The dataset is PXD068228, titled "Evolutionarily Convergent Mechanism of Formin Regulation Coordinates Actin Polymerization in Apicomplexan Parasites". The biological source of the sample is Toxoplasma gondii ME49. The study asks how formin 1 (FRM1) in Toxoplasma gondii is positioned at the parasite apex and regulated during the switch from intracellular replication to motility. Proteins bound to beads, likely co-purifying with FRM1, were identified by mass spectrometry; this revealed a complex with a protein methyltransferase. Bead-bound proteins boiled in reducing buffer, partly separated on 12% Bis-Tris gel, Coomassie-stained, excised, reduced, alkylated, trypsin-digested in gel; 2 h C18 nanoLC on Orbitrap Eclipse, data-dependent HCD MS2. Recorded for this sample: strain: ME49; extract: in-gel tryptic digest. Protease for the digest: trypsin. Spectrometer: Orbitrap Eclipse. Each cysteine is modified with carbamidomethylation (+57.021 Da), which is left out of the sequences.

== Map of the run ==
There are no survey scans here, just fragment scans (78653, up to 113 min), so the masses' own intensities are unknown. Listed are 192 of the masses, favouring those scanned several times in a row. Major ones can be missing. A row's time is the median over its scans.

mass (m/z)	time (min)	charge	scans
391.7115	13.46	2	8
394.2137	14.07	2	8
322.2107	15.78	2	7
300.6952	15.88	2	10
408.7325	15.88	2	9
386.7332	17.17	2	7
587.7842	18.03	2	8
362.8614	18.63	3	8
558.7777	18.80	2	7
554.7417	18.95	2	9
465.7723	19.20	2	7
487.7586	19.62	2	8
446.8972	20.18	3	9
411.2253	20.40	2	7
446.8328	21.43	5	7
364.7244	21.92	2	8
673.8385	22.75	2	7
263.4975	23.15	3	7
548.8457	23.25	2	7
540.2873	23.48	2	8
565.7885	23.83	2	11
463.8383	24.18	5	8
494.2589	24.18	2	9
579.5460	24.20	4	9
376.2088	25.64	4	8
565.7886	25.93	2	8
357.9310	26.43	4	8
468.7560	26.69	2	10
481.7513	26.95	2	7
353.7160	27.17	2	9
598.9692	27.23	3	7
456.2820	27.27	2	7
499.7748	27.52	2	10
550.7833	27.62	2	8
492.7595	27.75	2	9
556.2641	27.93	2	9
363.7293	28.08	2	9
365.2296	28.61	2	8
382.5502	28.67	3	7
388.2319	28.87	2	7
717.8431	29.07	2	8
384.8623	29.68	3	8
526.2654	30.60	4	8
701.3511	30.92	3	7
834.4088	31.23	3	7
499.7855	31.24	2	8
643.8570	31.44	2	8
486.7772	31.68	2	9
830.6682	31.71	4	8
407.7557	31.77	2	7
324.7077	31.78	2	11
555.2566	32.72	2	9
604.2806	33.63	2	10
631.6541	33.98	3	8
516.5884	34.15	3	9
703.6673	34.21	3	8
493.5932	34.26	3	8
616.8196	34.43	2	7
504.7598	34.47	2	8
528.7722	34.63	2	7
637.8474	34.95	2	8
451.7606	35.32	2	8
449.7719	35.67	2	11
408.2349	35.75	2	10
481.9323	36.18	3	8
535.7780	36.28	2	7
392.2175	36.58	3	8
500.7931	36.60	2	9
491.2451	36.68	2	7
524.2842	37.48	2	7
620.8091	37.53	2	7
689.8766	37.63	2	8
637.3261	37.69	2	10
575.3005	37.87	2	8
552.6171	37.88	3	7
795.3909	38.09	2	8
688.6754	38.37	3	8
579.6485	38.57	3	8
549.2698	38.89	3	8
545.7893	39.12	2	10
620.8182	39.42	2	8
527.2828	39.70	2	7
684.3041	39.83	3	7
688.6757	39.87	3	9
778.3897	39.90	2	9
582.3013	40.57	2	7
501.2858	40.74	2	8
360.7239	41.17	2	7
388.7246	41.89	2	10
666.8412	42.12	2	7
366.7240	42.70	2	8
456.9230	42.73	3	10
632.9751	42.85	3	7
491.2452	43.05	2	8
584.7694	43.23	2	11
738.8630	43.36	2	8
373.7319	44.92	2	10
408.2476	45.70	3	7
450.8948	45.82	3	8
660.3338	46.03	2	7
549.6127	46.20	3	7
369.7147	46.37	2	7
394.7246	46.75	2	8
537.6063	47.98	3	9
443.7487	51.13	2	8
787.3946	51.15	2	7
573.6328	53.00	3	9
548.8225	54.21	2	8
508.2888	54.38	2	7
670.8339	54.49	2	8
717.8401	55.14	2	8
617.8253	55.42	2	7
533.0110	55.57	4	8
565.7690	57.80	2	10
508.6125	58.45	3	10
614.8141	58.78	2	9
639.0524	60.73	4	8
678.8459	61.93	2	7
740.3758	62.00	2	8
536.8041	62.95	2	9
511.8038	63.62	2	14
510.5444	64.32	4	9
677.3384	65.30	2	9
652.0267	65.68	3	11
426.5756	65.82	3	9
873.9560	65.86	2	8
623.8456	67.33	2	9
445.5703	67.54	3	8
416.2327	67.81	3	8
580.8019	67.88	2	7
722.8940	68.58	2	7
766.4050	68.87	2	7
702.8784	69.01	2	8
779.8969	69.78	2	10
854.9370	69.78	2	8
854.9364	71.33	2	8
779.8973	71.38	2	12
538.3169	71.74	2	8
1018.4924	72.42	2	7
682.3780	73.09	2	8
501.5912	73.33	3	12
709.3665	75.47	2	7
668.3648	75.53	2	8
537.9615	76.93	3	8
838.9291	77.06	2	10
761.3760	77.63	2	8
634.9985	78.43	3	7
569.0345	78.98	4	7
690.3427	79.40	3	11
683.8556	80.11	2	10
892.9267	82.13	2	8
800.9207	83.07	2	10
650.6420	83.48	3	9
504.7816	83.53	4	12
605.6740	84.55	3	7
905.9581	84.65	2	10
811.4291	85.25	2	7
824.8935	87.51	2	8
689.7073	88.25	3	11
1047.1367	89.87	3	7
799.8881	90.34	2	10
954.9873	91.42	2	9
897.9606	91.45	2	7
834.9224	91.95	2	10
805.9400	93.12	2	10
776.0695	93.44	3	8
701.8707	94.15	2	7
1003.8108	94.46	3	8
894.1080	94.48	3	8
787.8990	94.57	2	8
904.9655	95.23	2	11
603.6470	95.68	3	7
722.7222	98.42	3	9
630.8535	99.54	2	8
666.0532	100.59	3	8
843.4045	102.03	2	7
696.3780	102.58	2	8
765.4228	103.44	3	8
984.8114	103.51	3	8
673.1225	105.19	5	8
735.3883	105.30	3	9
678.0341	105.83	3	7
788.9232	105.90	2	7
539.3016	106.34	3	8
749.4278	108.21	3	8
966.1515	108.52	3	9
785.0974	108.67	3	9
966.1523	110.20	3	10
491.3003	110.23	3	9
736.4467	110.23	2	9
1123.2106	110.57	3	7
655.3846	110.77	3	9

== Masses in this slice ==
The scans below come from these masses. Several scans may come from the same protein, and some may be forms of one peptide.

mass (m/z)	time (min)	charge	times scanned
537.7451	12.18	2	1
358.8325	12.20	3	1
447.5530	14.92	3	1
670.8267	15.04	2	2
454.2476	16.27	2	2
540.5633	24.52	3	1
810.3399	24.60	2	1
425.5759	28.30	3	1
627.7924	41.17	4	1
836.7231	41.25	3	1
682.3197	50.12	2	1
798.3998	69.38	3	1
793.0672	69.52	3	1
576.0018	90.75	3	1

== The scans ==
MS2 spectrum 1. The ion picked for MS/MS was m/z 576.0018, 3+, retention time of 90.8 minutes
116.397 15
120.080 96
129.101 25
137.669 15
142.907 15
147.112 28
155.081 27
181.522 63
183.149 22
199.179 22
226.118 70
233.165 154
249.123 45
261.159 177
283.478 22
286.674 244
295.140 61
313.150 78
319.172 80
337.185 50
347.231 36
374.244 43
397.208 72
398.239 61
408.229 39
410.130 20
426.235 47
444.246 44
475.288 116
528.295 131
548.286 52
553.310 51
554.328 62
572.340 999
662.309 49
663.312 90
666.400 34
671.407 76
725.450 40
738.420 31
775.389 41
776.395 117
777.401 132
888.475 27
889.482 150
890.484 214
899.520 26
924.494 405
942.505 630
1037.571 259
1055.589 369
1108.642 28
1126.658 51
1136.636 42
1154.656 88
Best candidate: EFLRPLADLVPGASLK
Match confidence: 0.99
Protein: SAG-related sequence SRS44 (SRS44, S8EZL1)
Interpreted peaks: y6 572.340, b8 942.505, b8-H2O 924.494, b9 1055.589, b9-H2O 1037.571, y6++ 286.674, b9++ 528.295, y5 475.288, F immonium 120.080, b10 1154.656, int. PGAS 313.150, y7 671.407, int. PLAD 397.208, int. PGA 226.118, y6-H2O 554.328, a10 1126.658, int. PGASL 426.235, a2 249.123, y14++ 725.450, y3 347.231, y1 147.112, int. PG 155.081, y9 899.520, y1-H2O 129.101
Apparently also in the isolation window: LFLLDLDGSR (2+), giving b2 261.159, y3 319.172, b3 374.244, y6 662.309, y8 888.475

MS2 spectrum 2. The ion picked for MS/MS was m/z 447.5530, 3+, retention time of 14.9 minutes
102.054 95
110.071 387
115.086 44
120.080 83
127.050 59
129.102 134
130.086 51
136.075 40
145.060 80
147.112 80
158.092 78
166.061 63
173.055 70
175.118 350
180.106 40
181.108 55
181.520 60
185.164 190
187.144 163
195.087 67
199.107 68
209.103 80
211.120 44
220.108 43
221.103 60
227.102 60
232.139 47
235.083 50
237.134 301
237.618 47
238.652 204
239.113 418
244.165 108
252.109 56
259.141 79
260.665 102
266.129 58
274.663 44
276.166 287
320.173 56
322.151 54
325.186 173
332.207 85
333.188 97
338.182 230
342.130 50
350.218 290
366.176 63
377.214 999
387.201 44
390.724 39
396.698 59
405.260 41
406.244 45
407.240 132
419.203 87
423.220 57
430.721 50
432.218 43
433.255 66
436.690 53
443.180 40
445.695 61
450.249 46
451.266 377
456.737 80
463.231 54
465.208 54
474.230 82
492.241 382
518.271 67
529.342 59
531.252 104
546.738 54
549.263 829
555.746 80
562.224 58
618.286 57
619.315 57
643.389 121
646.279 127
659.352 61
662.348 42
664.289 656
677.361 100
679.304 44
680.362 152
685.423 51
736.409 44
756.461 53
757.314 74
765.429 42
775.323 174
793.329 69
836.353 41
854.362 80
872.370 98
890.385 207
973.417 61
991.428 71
Best candidate: LVHTPEDGDTTR
Match confidence: 0.99
Protein: SAG-related sequence SRS44 (SRS44, S8EZL1)
Interpreted peaks: y3 377.214, y5 549.263, y6 664.289, int. HT 239.113, H immonium 110.071, y4 492.241, b4 451.266, y1 175.118, int. VH 237.134, b3 350.218, y2 276.166, int. VHT 338.182, y8 890.385, a2 185.164, y7-H2O 775.323, y6-H2O 646.279, y5-H2O 531.252, b6 677.361, y8-H2O 872.370, E immonium 102.054, b3-H2O 332.207, y4-H2O 474.230, int. DG-CO 145.060, y10-H2O++ 555.746, y2-NH3 259.141, y1-NH3 158.092, y9 991.428, int. DG 173.055, y7 793.329, int. TP 199.107, b4-H2O 433.255, y9-H2O 973.417, y8++ 445.695, b6-H2O 659.352, int. PE 227.102, int. HT-H2O 221.103, b7++ 396.698, y5-H2O++ 266.129, int. VHT-H2O 320.173, int. HTPE 465.208, y8-H2O++ 436.690, int. PED 342.130, y4-H2O++ 237.618, b5++ 274.663, int. HT-CO 211.120, y3-H2O++ 180.106, int. TPED 443.180

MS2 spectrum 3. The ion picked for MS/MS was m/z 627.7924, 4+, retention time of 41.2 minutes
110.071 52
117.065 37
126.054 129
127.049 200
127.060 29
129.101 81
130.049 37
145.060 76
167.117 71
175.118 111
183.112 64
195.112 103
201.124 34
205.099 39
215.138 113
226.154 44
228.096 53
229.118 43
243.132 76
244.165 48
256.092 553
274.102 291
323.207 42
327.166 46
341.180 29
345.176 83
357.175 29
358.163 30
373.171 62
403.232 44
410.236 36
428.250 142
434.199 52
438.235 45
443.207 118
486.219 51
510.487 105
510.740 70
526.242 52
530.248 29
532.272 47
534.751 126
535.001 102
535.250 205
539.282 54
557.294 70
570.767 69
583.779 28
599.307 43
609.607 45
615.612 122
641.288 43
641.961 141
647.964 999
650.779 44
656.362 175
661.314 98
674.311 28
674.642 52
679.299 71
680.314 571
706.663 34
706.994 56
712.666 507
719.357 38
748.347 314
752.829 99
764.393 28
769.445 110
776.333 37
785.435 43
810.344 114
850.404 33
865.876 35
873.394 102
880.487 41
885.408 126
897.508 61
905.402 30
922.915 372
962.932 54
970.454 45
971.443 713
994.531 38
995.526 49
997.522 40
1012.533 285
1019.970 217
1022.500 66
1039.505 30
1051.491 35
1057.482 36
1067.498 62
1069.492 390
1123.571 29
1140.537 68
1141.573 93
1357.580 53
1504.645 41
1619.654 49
Best candidate: GSEVPPPPKDFGCAPSHSEEVER
Match confidence: 0.99
Protein: SAG-related sequence SRS44 (SRS44, S8EZL1)
Interpreted peaks: y17+++ 647.964, y17++ 971.443, y18+++ 680.314, b3-H2O 256.092, y19+++ 712.666, y9 1069.492, y16++ 922.915, y6 748.347, b3 274.102, y18++ 1019.970, y9++ 535.250, b2-H2O 127.049, y7 885.408, y16+++ 615.612, y7++ 443.207, y14++ 810.344, y1 175.118, int. PP 195.112, y13++ 752.829, y5 661.314, a4 345.176, b2 145.060, int. PP-CO 167.117, y12++ 679.299, y10++ 570.767, y10 1140.537, b4 373.171, y17-NH3++ 962.932, y12 1357.580, y9-H2O++ 526.242, H immonium 110.071, y4 532.272, int. PPKD 438.235, y3 403.232, int. PK 226.154, y11++ 650.779, int. EV 229.118, int. PPK 323.207, y13 1504.645, int. FG 205.099, a2 117.065, y9-H2O 1051.491, y15-NH3++ 865.876, int. EV-CO 201.124, int. PKD 341.180
Apparently also in the isolation window: LEDQLVEPSPK (2+), giving b2 243.132, y2 244.165, b3 358.163, y4 428.250, b4 486.219, y5 557.294, b5 599.307, y6 656.362, y7 769.445, y8 897.508, y9 1012.533, y10 1141.573

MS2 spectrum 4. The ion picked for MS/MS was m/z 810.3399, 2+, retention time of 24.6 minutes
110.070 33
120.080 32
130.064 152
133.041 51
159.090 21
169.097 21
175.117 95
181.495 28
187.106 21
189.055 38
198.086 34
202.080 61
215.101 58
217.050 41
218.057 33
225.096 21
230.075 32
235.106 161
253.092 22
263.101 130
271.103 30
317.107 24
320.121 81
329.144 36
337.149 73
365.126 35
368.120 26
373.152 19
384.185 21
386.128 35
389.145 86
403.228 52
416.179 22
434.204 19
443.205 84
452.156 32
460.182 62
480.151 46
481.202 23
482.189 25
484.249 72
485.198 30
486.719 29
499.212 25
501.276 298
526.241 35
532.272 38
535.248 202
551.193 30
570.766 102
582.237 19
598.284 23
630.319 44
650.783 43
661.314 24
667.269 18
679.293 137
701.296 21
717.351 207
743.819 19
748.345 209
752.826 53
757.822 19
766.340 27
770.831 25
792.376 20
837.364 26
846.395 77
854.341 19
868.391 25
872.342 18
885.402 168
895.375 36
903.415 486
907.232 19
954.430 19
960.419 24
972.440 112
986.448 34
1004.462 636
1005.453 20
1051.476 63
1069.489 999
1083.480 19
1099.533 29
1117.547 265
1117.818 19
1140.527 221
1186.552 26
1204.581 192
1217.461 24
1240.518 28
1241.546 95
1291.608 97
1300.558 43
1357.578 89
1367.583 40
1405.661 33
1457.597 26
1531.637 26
Relative to scan 3, the neutral mass is about 888.48 Da lighter. Shared peaks include that scan's y9, y9++, y10, y10++, y11++, y12, y12++ and y13++.
Best candidate: DFGCAPSHSEEVER
Match confidence: 0.99
Protein: SAG-related sequence SRS44 (SRS44, S8EZL1)
Interpreted peaks: y9 1069.489, y10 1140.527, y6 748.345, y9++ 535.248, y7 885.402, a2 235.106, y12++ 679.293, b2 263.101, y8 972.440, y10++ 570.766, y1 175.117, y12 1357.578, y7++ 443.205, b3 320.121, y9-H2O 1051.476, y13++ 752.826, y3 403.228, C(cam) immonium 133.041, b4 480.151, y11 1300.558, y11++ 650.783, y4 532.272, y9-H2O++ 526.241, int. FGC 365.126, H immonium 110.070, int. GC 218.057, a4 452.156, F immonium 120.080, b5 551.193, y8++ 486.719, y5 661.314, b11 1217.461, int. AP 169.097, int. SH 225.096, y8-H2O 954.430, y7-H2O++ 434.204, y13-H2O++ 743.819, int. PSHSEE 667.269, b8 872.342

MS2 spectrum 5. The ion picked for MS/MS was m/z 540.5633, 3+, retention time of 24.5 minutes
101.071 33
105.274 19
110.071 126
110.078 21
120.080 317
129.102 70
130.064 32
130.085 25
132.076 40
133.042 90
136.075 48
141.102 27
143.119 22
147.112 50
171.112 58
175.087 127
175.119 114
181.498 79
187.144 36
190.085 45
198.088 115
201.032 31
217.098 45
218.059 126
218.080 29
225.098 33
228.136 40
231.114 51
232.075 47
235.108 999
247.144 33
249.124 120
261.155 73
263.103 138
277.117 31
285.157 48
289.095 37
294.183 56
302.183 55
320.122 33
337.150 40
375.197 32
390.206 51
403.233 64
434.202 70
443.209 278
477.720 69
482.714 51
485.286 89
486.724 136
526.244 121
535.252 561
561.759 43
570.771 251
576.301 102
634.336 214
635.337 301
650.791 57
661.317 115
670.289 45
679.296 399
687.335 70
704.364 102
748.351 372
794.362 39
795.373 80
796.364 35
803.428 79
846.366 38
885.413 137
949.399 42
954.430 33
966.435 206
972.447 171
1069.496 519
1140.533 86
Same neutral mass as scan 4, in a different charge state and at about the same time. Recurring here: that scan's y8, y8++, y9, y9++, y10, y10++, y11++ and y12++.
Best candidate: DFGCAPSHSEEVER
Match confidence: 0.99
Protein: SAG-related sequence SRS44 (SRS44, S8EZL1)
Interpreted peaks: a2 235.108, y9++ 535.252, y9 1069.496, y12++ 679.296, y6 748.351, F immonium 120.080, y7++ 443.209, y10++ 570.771, y8 972.447, b2 263.103, y7 885.413, y8++ 486.724, int. GC 218.059, H immonium 110.071, y9-H2O++ 526.244, y5 661.317, y1 175.119, C(cam) immonium 133.042, y10 1140.533, y7-H2O++ 434.202, y8-H2O++ 477.720, y3 403.233, y11++ 650.791, int. CA 232.075, y12-H2O++ 670.289, y10-H2O++ 561.759, y8-H2O 954.430, int. SH 225.098, b3 320.122

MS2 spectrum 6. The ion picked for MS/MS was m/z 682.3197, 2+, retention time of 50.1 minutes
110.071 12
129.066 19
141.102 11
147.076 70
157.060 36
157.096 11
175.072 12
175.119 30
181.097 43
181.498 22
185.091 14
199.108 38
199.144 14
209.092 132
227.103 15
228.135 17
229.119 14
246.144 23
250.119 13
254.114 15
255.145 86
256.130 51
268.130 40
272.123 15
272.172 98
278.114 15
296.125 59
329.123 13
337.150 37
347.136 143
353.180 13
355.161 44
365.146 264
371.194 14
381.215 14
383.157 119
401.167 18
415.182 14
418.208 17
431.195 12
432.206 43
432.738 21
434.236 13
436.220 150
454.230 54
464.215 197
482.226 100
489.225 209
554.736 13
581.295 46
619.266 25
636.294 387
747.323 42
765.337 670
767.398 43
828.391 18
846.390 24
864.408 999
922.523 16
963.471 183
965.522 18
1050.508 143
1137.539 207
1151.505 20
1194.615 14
Best candidate: EPSSVVEFGCPR
Match confidence: 0.99
Protein: SAG-related sequence SRS44 (SRS44, S8EZL1)
Interpreted peaks: y7 864.408, y6 765.337, y5 636.294, y4 489.225, y10 1137.539, y8 963.471, y9 1050.508, b2-H2O 209.092, b4-H2O 383.157, b5-H2O 482.226, y2 272.172, y2-NH3 255.145, int. SS-CO 147.076, b3-H2O 296.125, b6-H2O 581.295, y3 432.206, y6-H2O 747.323, a2 199.108, int. SS-H2O 157.060, y1 175.119, y5-NH3 619.266, y7-H2O 846.390, b4 401.167, int. PSS-H2O 254.114, int. PSS 272.123, b2 227.103, int. PS 185.091, int. VV 199.144, int. VE 229.119, int. PSSV 371.194, y3-NH3 415.182, int. SS 175.072

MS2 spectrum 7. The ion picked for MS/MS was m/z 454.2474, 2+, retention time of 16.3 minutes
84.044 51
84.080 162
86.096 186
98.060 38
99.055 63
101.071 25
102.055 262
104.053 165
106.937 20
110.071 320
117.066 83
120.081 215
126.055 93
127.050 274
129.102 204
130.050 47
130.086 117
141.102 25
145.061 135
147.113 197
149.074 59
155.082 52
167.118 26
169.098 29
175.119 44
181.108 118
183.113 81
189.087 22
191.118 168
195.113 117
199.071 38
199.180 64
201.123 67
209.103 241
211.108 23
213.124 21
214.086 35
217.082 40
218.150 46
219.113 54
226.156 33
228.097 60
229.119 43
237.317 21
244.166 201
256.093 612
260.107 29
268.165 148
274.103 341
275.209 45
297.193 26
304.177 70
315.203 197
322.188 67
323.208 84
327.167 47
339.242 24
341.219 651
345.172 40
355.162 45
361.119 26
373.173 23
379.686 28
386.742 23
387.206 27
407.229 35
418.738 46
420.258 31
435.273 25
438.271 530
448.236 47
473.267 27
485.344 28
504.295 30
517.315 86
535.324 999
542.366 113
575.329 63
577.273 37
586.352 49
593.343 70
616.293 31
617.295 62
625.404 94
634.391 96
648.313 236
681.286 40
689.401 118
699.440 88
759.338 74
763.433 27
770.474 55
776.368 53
Relative to scan 3, the neutral mass is about 1600.66 Da lighter. The peaks in common include that scan's b2, b3 and b4.
Best candidate: GSEVPPPPK
Match confidence: 0.99
Protein: SAG-related sequence SRS44 (SRS44, S8EZL1)
Interpreted peaks: y5 535.324, y3 341.219, b3-H2O 256.093, y4 438.271, b3 274.103, b2-H2O 127.050, E immonium 102.055, y1-H2O 129.102, y2 244.166, y1 147.113, K-NH3 immonium 84.080, y5++ 268.165, b2 145.061, y1-NH3 130.086, int. PP 195.113, y6 634.391, y3-H2O 323.208, a2 117.066, int. EV-CO 201.123, E-H2O immonium 84.044, b4-H2O 355.162, int. EV 229.119, int. SE 217.082, int. SE-H2O 199.071, y2-H2O 226.156, y4-H2O 420.258, y7 763.433, int. PP-CO 167.118, int. EV-H2O 211.108, b4 373.173, int. SE-CO 189.087

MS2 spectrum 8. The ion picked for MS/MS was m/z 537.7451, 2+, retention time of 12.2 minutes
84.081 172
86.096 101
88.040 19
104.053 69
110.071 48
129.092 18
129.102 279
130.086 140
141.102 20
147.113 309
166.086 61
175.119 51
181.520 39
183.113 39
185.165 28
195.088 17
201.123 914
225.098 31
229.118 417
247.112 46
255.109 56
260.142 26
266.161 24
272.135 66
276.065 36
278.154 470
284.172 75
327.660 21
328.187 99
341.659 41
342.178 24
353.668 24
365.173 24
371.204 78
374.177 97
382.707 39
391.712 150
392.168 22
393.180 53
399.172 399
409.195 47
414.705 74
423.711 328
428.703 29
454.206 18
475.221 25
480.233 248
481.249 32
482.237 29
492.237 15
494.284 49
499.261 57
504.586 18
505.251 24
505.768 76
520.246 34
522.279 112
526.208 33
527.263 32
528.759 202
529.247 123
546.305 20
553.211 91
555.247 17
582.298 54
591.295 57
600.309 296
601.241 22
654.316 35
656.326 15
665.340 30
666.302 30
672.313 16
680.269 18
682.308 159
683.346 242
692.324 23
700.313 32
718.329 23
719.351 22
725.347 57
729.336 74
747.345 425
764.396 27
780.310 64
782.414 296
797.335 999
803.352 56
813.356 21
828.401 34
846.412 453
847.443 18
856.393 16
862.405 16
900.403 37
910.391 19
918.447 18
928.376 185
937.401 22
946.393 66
Best candidate: DRHICDMK
Match confidence: 0.99
Protein: SAG-related sequence SRS44 (SRS44, S8EZL1)
Interpreted peaks: b6 797.335, y2 278.154, b6++ 399.172, y1 147.113, y1-H2O 129.102, y7++ 480.233, b7 928.376, K-NH3 immonium 84.081, b5 682.308, y1-NH3 130.086, b4 522.279, L/I immonium 86.096, y4 553.211, M immonium 104.053, b2 272.135, b6-NH3 780.310, y6 803.352, b2-NH3 255.109, y3 393.180, a4 494.284, H immonium 110.071, b3 409.195, b5++ 341.659, a5 654.316, int. HICD 526.208, y2-H2O 260.142, b4-NH3 505.251, b3-NH3 392.168, a1 88.040

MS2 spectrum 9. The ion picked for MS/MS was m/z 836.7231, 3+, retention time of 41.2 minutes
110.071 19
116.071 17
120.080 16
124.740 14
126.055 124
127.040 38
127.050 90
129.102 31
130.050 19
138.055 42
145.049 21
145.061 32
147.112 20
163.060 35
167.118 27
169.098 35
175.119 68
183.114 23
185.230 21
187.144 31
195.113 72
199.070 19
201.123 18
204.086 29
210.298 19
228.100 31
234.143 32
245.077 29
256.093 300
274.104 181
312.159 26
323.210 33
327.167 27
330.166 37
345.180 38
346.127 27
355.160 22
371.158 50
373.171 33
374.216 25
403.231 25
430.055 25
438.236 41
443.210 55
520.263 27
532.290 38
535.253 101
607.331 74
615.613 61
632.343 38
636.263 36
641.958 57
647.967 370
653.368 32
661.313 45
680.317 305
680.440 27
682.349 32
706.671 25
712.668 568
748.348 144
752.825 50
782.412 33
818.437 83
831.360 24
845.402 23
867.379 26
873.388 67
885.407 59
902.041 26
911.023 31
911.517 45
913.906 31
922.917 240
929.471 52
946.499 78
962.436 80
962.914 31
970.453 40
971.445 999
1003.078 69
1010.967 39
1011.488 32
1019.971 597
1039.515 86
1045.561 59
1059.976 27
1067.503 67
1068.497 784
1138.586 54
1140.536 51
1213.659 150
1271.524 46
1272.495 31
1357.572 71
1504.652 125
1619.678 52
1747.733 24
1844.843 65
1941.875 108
Same neutral mass as scan 3, in a different charge state and at about the same time. Recurring here: that scan's y9++, y10, y12, y13, y13++, y16++, y17++ and y18++.
Best candidate: GSEVPPPPKDFGCAPSHSEEVER
Match confidence: 0.99
Protein: SAG-related sequence SRS44 (SRS44, S8EZL1)
Interpreted peaks: y17++ 971.445, y19++ 1068.497, y18++ 1019.971, b3-H2O 256.093, y16++ 922.917, b3 274.104, y6 748.348, y13 1504.652, y17 1941.875, y9++ 535.253, b2-H2O 127.050, y17-H2O++ 962.436, int. PP 195.113, y12 1357.572, y1 175.119, y16 1844.843, y7 885.407, y7++ 443.210, y14 1619.678, y10 1140.536, y13++ 752.825, y5 661.313, int. PPKD 438.236, y18-H2O++ 1010.967, a4 345.180, int. PPPPKD 632.343, int. AP 169.098, int. PPK 323.210, b4 373.171, b2 145.061, y16-H2O++ 913.906, int. SEE 346.127, y19-NH3++ 1059.976, int. PP-CO 167.118, y3 403.231, b4-H2O 355.160, H immonium 110.071, F immonium 120.080

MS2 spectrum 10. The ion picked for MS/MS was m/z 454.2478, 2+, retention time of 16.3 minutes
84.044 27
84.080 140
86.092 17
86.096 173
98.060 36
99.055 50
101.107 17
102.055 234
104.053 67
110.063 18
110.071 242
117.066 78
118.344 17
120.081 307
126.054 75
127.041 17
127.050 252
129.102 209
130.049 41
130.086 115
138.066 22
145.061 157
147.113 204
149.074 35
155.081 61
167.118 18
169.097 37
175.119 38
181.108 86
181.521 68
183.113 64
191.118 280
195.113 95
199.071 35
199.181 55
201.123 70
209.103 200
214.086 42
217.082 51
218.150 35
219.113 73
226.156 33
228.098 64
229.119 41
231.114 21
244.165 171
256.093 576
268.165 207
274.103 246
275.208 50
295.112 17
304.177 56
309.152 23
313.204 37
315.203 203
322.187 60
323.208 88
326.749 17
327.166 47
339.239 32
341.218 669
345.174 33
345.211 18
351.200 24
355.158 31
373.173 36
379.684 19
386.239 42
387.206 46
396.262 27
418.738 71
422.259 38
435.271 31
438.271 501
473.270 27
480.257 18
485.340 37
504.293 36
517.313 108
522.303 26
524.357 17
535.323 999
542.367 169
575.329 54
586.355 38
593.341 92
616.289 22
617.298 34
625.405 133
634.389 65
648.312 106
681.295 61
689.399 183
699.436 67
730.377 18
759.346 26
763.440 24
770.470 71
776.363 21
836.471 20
The same precursor as scan 7 and at about the same time. Recurring here: scan 7's y1, y2, y3, y4, y5, y5++, y6 and y7.
Best candidate: GSEVPPPPK
Match confidence: 0.99
Protein: SAG-related sequence SRS44 (SRS44, S8EZL1)
Interpreted peaks: y5 535.323, y3 341.218, b3-H2O 256.093, y4 438.271, b2-H2O 127.050, b3 274.103, E immonium 102.055, y1-H2O 129.102, y5++ 268.165, y1 147.113, y2 244.165, b2 145.061, K-NH3 immonium 84.080, y1-NH3 130.086, int. PP 195.113, y3-H2O 323.208, a2 117.066, int. EV-CO 201.123, y6 634.389, int. SE 217.082, int. EV 229.119, b4 373.173, int. SE-H2O 199.071, a4 345.174, y2-H2O 226.156, b4-H2O 355.158, E-H2O immonium 84.044, y7 763.440, int. PP-CO 167.118, K immonium 101.107

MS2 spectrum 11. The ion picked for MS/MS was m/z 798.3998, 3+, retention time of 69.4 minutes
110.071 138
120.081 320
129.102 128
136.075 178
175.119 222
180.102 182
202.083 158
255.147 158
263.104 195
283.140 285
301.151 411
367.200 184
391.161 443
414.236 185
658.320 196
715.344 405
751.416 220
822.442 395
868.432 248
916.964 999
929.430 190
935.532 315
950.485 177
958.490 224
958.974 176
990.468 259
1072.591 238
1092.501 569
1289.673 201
Best candidate: NSVIM(ox)PSTATSSEHLAQVYSVR
Match confidence: 0.90
Protein: SAG-related sequence SRS44 (SRS44, S8EZL1)
Interpreted peaks: y17++ 916.964, b3 301.151, y7 822.442, y8 935.532, b3-H2O 283.140, y18++ 990.468, y16++ 868.432, y9 1072.591, y1 175.119, y6 751.416, b6 658.320, b4 414.236, y6-H2O++ 367.200, Y immonium 136.075, b2 202.083, H immonium 110.071

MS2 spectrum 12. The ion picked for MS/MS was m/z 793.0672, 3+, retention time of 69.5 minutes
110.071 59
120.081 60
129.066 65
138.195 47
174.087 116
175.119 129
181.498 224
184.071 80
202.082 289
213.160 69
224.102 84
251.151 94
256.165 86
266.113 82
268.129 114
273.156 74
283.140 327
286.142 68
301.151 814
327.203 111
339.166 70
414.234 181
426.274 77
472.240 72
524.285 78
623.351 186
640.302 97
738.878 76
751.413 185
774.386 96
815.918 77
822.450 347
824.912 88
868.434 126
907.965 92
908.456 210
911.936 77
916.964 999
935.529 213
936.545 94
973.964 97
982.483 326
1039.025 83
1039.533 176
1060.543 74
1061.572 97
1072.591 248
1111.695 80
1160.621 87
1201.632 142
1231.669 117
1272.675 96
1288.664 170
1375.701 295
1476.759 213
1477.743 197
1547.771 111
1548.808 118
Against scan 11, the neutral mass is about 16.00 Da lighter. Recurring here: that scan's b4, y1, y6, y7, y8, y9, y16++ and y17++. Moved by the same mass, divided by the ion's charge: scan 11's y18++ to 982.483.
Best candidate: NSVIMPSTATSSEHLAQVYSVR
Match confidence: 0.99
Protein: SAG-related sequence SRS44 (SRS44, S8EZL1)
Interpreted peaks: y17++ 916.964, b3 301.151, y7 822.450, b3-H2O 283.140, y18++ 982.483, y12 1375.701, b2 202.082, y9 1072.591, y8 935.529, y13 1476.759, y17-NH3++ 908.456, y5 623.351, y6 751.413, b4 414.234, y19++ isotope 1039.533, y11 1288.664, y10 1201.632, y1 175.119, y16++ 868.434, a2 174.087, int. PST-H2O 268.129, y14 1547.771, y18-NH3++ 973.964, y14++ 774.386, int. HL 251.151, y17-H2O++ 907.965, y15++ 824.912, y19++ 1039.025, b2-H2O 184.071, y4 524.285, y15-H2O++ 815.918, y13++ 738.878, a3 273.156, int. VI 213.160, int. PST 286.142, H immonium 110.071

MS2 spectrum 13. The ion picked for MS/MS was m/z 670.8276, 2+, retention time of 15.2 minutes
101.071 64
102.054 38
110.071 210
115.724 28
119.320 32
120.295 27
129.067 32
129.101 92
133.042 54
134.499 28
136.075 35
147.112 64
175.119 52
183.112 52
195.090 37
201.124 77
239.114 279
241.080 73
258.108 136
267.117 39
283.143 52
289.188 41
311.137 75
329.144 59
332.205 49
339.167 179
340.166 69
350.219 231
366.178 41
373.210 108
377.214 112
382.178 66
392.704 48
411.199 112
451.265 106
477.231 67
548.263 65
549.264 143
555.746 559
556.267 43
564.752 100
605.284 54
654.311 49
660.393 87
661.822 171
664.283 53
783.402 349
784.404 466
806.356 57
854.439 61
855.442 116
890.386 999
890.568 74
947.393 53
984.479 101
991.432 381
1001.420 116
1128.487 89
The same neutral mass as scan 2, in a different charge state and at about the same time. The peaks in common include that scan's b3, b4, y1, y3, y5, y6, y8 and y9.
Best candidate: LVHTPEDGDTTR
Match confidence: 0.99
Protein: SAG-related sequence SRS44 (SRS44, S8EZL1)
Interpreted peaks: y8 890.386, y10-H2O++ 555.746, y9 991.432, int. HT 239.114, b3 350.219, H immonium 110.071, p-H2O++ 661.822, y5 549.264, y3 377.214, b4 451.265, y10++ 564.752, y10 1128.487, y11-H2O++ 605.284, y6 664.283, y1 175.119, b3-H2O 332.205, E immonium 102.054
Apparently also in the isolation window: EVQEAPGGGAAPEK (2+), giving y1 147.112, y3 373.210, b6 654.311, y9 783.402, y10 854.439

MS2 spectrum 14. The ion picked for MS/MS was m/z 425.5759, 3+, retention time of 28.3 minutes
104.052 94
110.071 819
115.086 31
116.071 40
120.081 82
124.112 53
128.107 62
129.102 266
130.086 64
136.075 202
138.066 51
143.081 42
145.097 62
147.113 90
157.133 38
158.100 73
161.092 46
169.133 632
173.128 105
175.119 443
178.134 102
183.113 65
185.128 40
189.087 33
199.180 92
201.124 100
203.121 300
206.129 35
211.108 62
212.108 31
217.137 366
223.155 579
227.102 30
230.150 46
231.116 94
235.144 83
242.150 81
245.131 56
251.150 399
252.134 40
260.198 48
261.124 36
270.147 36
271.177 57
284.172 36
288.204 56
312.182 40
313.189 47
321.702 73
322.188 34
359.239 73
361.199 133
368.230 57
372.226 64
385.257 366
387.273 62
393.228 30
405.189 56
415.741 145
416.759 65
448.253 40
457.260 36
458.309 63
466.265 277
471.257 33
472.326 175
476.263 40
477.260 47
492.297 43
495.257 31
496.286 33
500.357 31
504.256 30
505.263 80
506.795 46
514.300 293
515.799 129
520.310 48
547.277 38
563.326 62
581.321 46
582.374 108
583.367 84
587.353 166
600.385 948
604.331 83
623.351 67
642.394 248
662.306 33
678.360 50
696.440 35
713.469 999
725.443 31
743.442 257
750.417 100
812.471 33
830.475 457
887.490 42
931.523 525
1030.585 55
Best candidate: LMVTSTKEPIR
Match confidence: 0.99
Protein: SAG-related sequence SRS44 (SRS44, S8EZL1)
Interpreted peaks: y8 931.523, y7 830.475, y1 175.119, y3 385.257, a2 217.137, y4 514.300, y8++ 466.265, y6 743.442, y5 642.394, y7++ 415.741, y9++ 515.799, M immonium 104.052, y5++ 321.702, y6++ 372.226, y3-NH3 368.230, y2-NH3 271.177, b2 245.131, y2 288.204, y9 1030.585, y5-NH3++ 313.189, y9-H2O++ 506.795, y10++ 581.321, y8-H2O++ 457.260, y7-H2O 812.471, y4-H2O 496.286

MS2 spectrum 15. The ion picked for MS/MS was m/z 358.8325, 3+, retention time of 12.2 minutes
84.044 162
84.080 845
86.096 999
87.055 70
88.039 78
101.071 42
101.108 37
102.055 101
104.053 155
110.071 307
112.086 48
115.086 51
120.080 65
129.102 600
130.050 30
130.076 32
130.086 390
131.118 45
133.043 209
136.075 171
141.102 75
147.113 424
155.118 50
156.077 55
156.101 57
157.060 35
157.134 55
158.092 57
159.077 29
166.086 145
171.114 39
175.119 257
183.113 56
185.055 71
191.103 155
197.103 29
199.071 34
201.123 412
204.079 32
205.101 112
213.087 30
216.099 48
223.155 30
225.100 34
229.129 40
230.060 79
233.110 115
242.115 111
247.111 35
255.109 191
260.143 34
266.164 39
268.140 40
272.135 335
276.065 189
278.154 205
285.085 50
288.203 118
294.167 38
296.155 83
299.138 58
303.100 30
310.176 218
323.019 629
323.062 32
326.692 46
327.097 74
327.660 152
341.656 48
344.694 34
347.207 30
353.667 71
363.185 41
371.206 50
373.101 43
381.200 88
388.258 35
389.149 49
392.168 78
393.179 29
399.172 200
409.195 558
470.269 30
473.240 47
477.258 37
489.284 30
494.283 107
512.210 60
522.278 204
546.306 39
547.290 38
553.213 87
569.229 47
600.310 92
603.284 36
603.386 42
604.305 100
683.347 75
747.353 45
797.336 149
The same neutral mass as scan 8, in a different charge state and at about the same time. The peaks in common include that scan's b4, b5++, b6, b6++, y1, y2, y3 and y4.
Best candidate: DRHICDMK
Match confidence: 0.99
Protein: SAG-related sequence SRS44 (SRS44, S8EZL1)
Interpreted peaks: L/I immonium 86.096, K-NH3 immonium 84.080, y1-H2O 129.102, b3 409.195, y1 147.113, y1-NH3 130.086, b2 272.135, H immonium 110.071, C(cam) immonium 133.043, y2 278.154, b4 522.278, b6++ 399.172, b2-NH3 255.109, M immonium 104.053, b6 797.336, b3++ 205.101, a4 494.283, a3 381.200, y4 553.213, a1 88.039, b3-NH3 392.168, int. ICD 389.149, R-NH3 immonium 112.086, b5++ 341.656, K immonium 101.108, y2-H2O 260.143, y3 393.179

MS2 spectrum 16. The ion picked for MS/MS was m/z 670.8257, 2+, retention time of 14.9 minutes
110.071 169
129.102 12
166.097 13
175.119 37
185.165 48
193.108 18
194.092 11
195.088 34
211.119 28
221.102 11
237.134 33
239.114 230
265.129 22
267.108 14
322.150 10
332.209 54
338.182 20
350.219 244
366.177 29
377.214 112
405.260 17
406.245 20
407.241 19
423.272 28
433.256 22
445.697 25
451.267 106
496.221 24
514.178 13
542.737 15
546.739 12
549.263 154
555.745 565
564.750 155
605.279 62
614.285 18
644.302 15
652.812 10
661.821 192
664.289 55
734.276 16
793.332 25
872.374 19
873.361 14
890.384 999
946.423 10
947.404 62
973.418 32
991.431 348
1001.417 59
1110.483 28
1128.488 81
Same neutral mass as scan 2, in a different charge state and at about the same time. Recurring here: that scan's y1, y3, y5, y6, y7, y8, y8++ and y9.
Best candidate: LVHTPEDGDTTR
Match confidence: 0.99
Protein: SAG-related sequence SRS44 (SRS44, S8EZL1)
Interpreted peaks: y8 890.384, y10-H2O++ 555.745, y9 991.431, b3 350.219, int. HT 239.114, p-H2O++ 661.821, H immonium 110.071, y10++ 564.750, y5 549.263, y3 377.214, b4 451.267, y10 1128.488, y11-H2O++ 605.279, y6 664.289, b3-H2O 332.209, a2 185.165, y1 175.119, int. VH 237.134, y9-H2O 973.418, int. HT-CO 211.119, a4 423.272, y10-H2O 1110.483, y8++ 445.697, y7 793.332, y9++ 496.221, b4-H2O 433.256, int. VHT 338.182, y8-H2O 872.374, y11++ 614.285, y8-NH3 873.361, int. PEDGD 514.178, int. HT-H2O 221.102, b9-H2O 946.423

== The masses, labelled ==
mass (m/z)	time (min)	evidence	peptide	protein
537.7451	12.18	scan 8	DRHICDMK	SRS44
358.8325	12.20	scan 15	DRHICDMK	SRS44
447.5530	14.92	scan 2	LVHTPEDGDTTR	SRS44
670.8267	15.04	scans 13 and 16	LVHTPEDGDTTR	SRS44
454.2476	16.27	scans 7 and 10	GSEVPPPPK	SRS44
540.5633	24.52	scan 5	DFGCAPSHSEEVER	SRS44
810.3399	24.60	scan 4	DFGCAPSHSEEVER	SRS44
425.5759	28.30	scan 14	LMVTSTKEPIR	SRS44
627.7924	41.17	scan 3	GSEVPPPPKDFGCAPSHSEEVER	SRS44
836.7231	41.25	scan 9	GSEVPPPPKDFGCAPSHSEEVER	SRS44
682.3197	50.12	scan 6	EPSSVVEFGCPR	SRS44
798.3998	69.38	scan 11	NSVIM(ox)PSTATSSEHLAQVYSVR	SRS44
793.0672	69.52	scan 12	NSVIMPSTATSSEHLAQVYSVR	SRS44
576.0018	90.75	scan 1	EFLRPLADLVPGASLK	SRS44

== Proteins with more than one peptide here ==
- Scans 1, 2, 3, 4, 5, 6, 7, 8, 9, 10, 11, 12, 13, 14, 15 and 16: 9 peptides of SAG-related sequence SRS44 (SRS44, S8EZL1). These scans cover residues 1733-1802, 1840-1862 and 1872-1882 of its 2451 residues.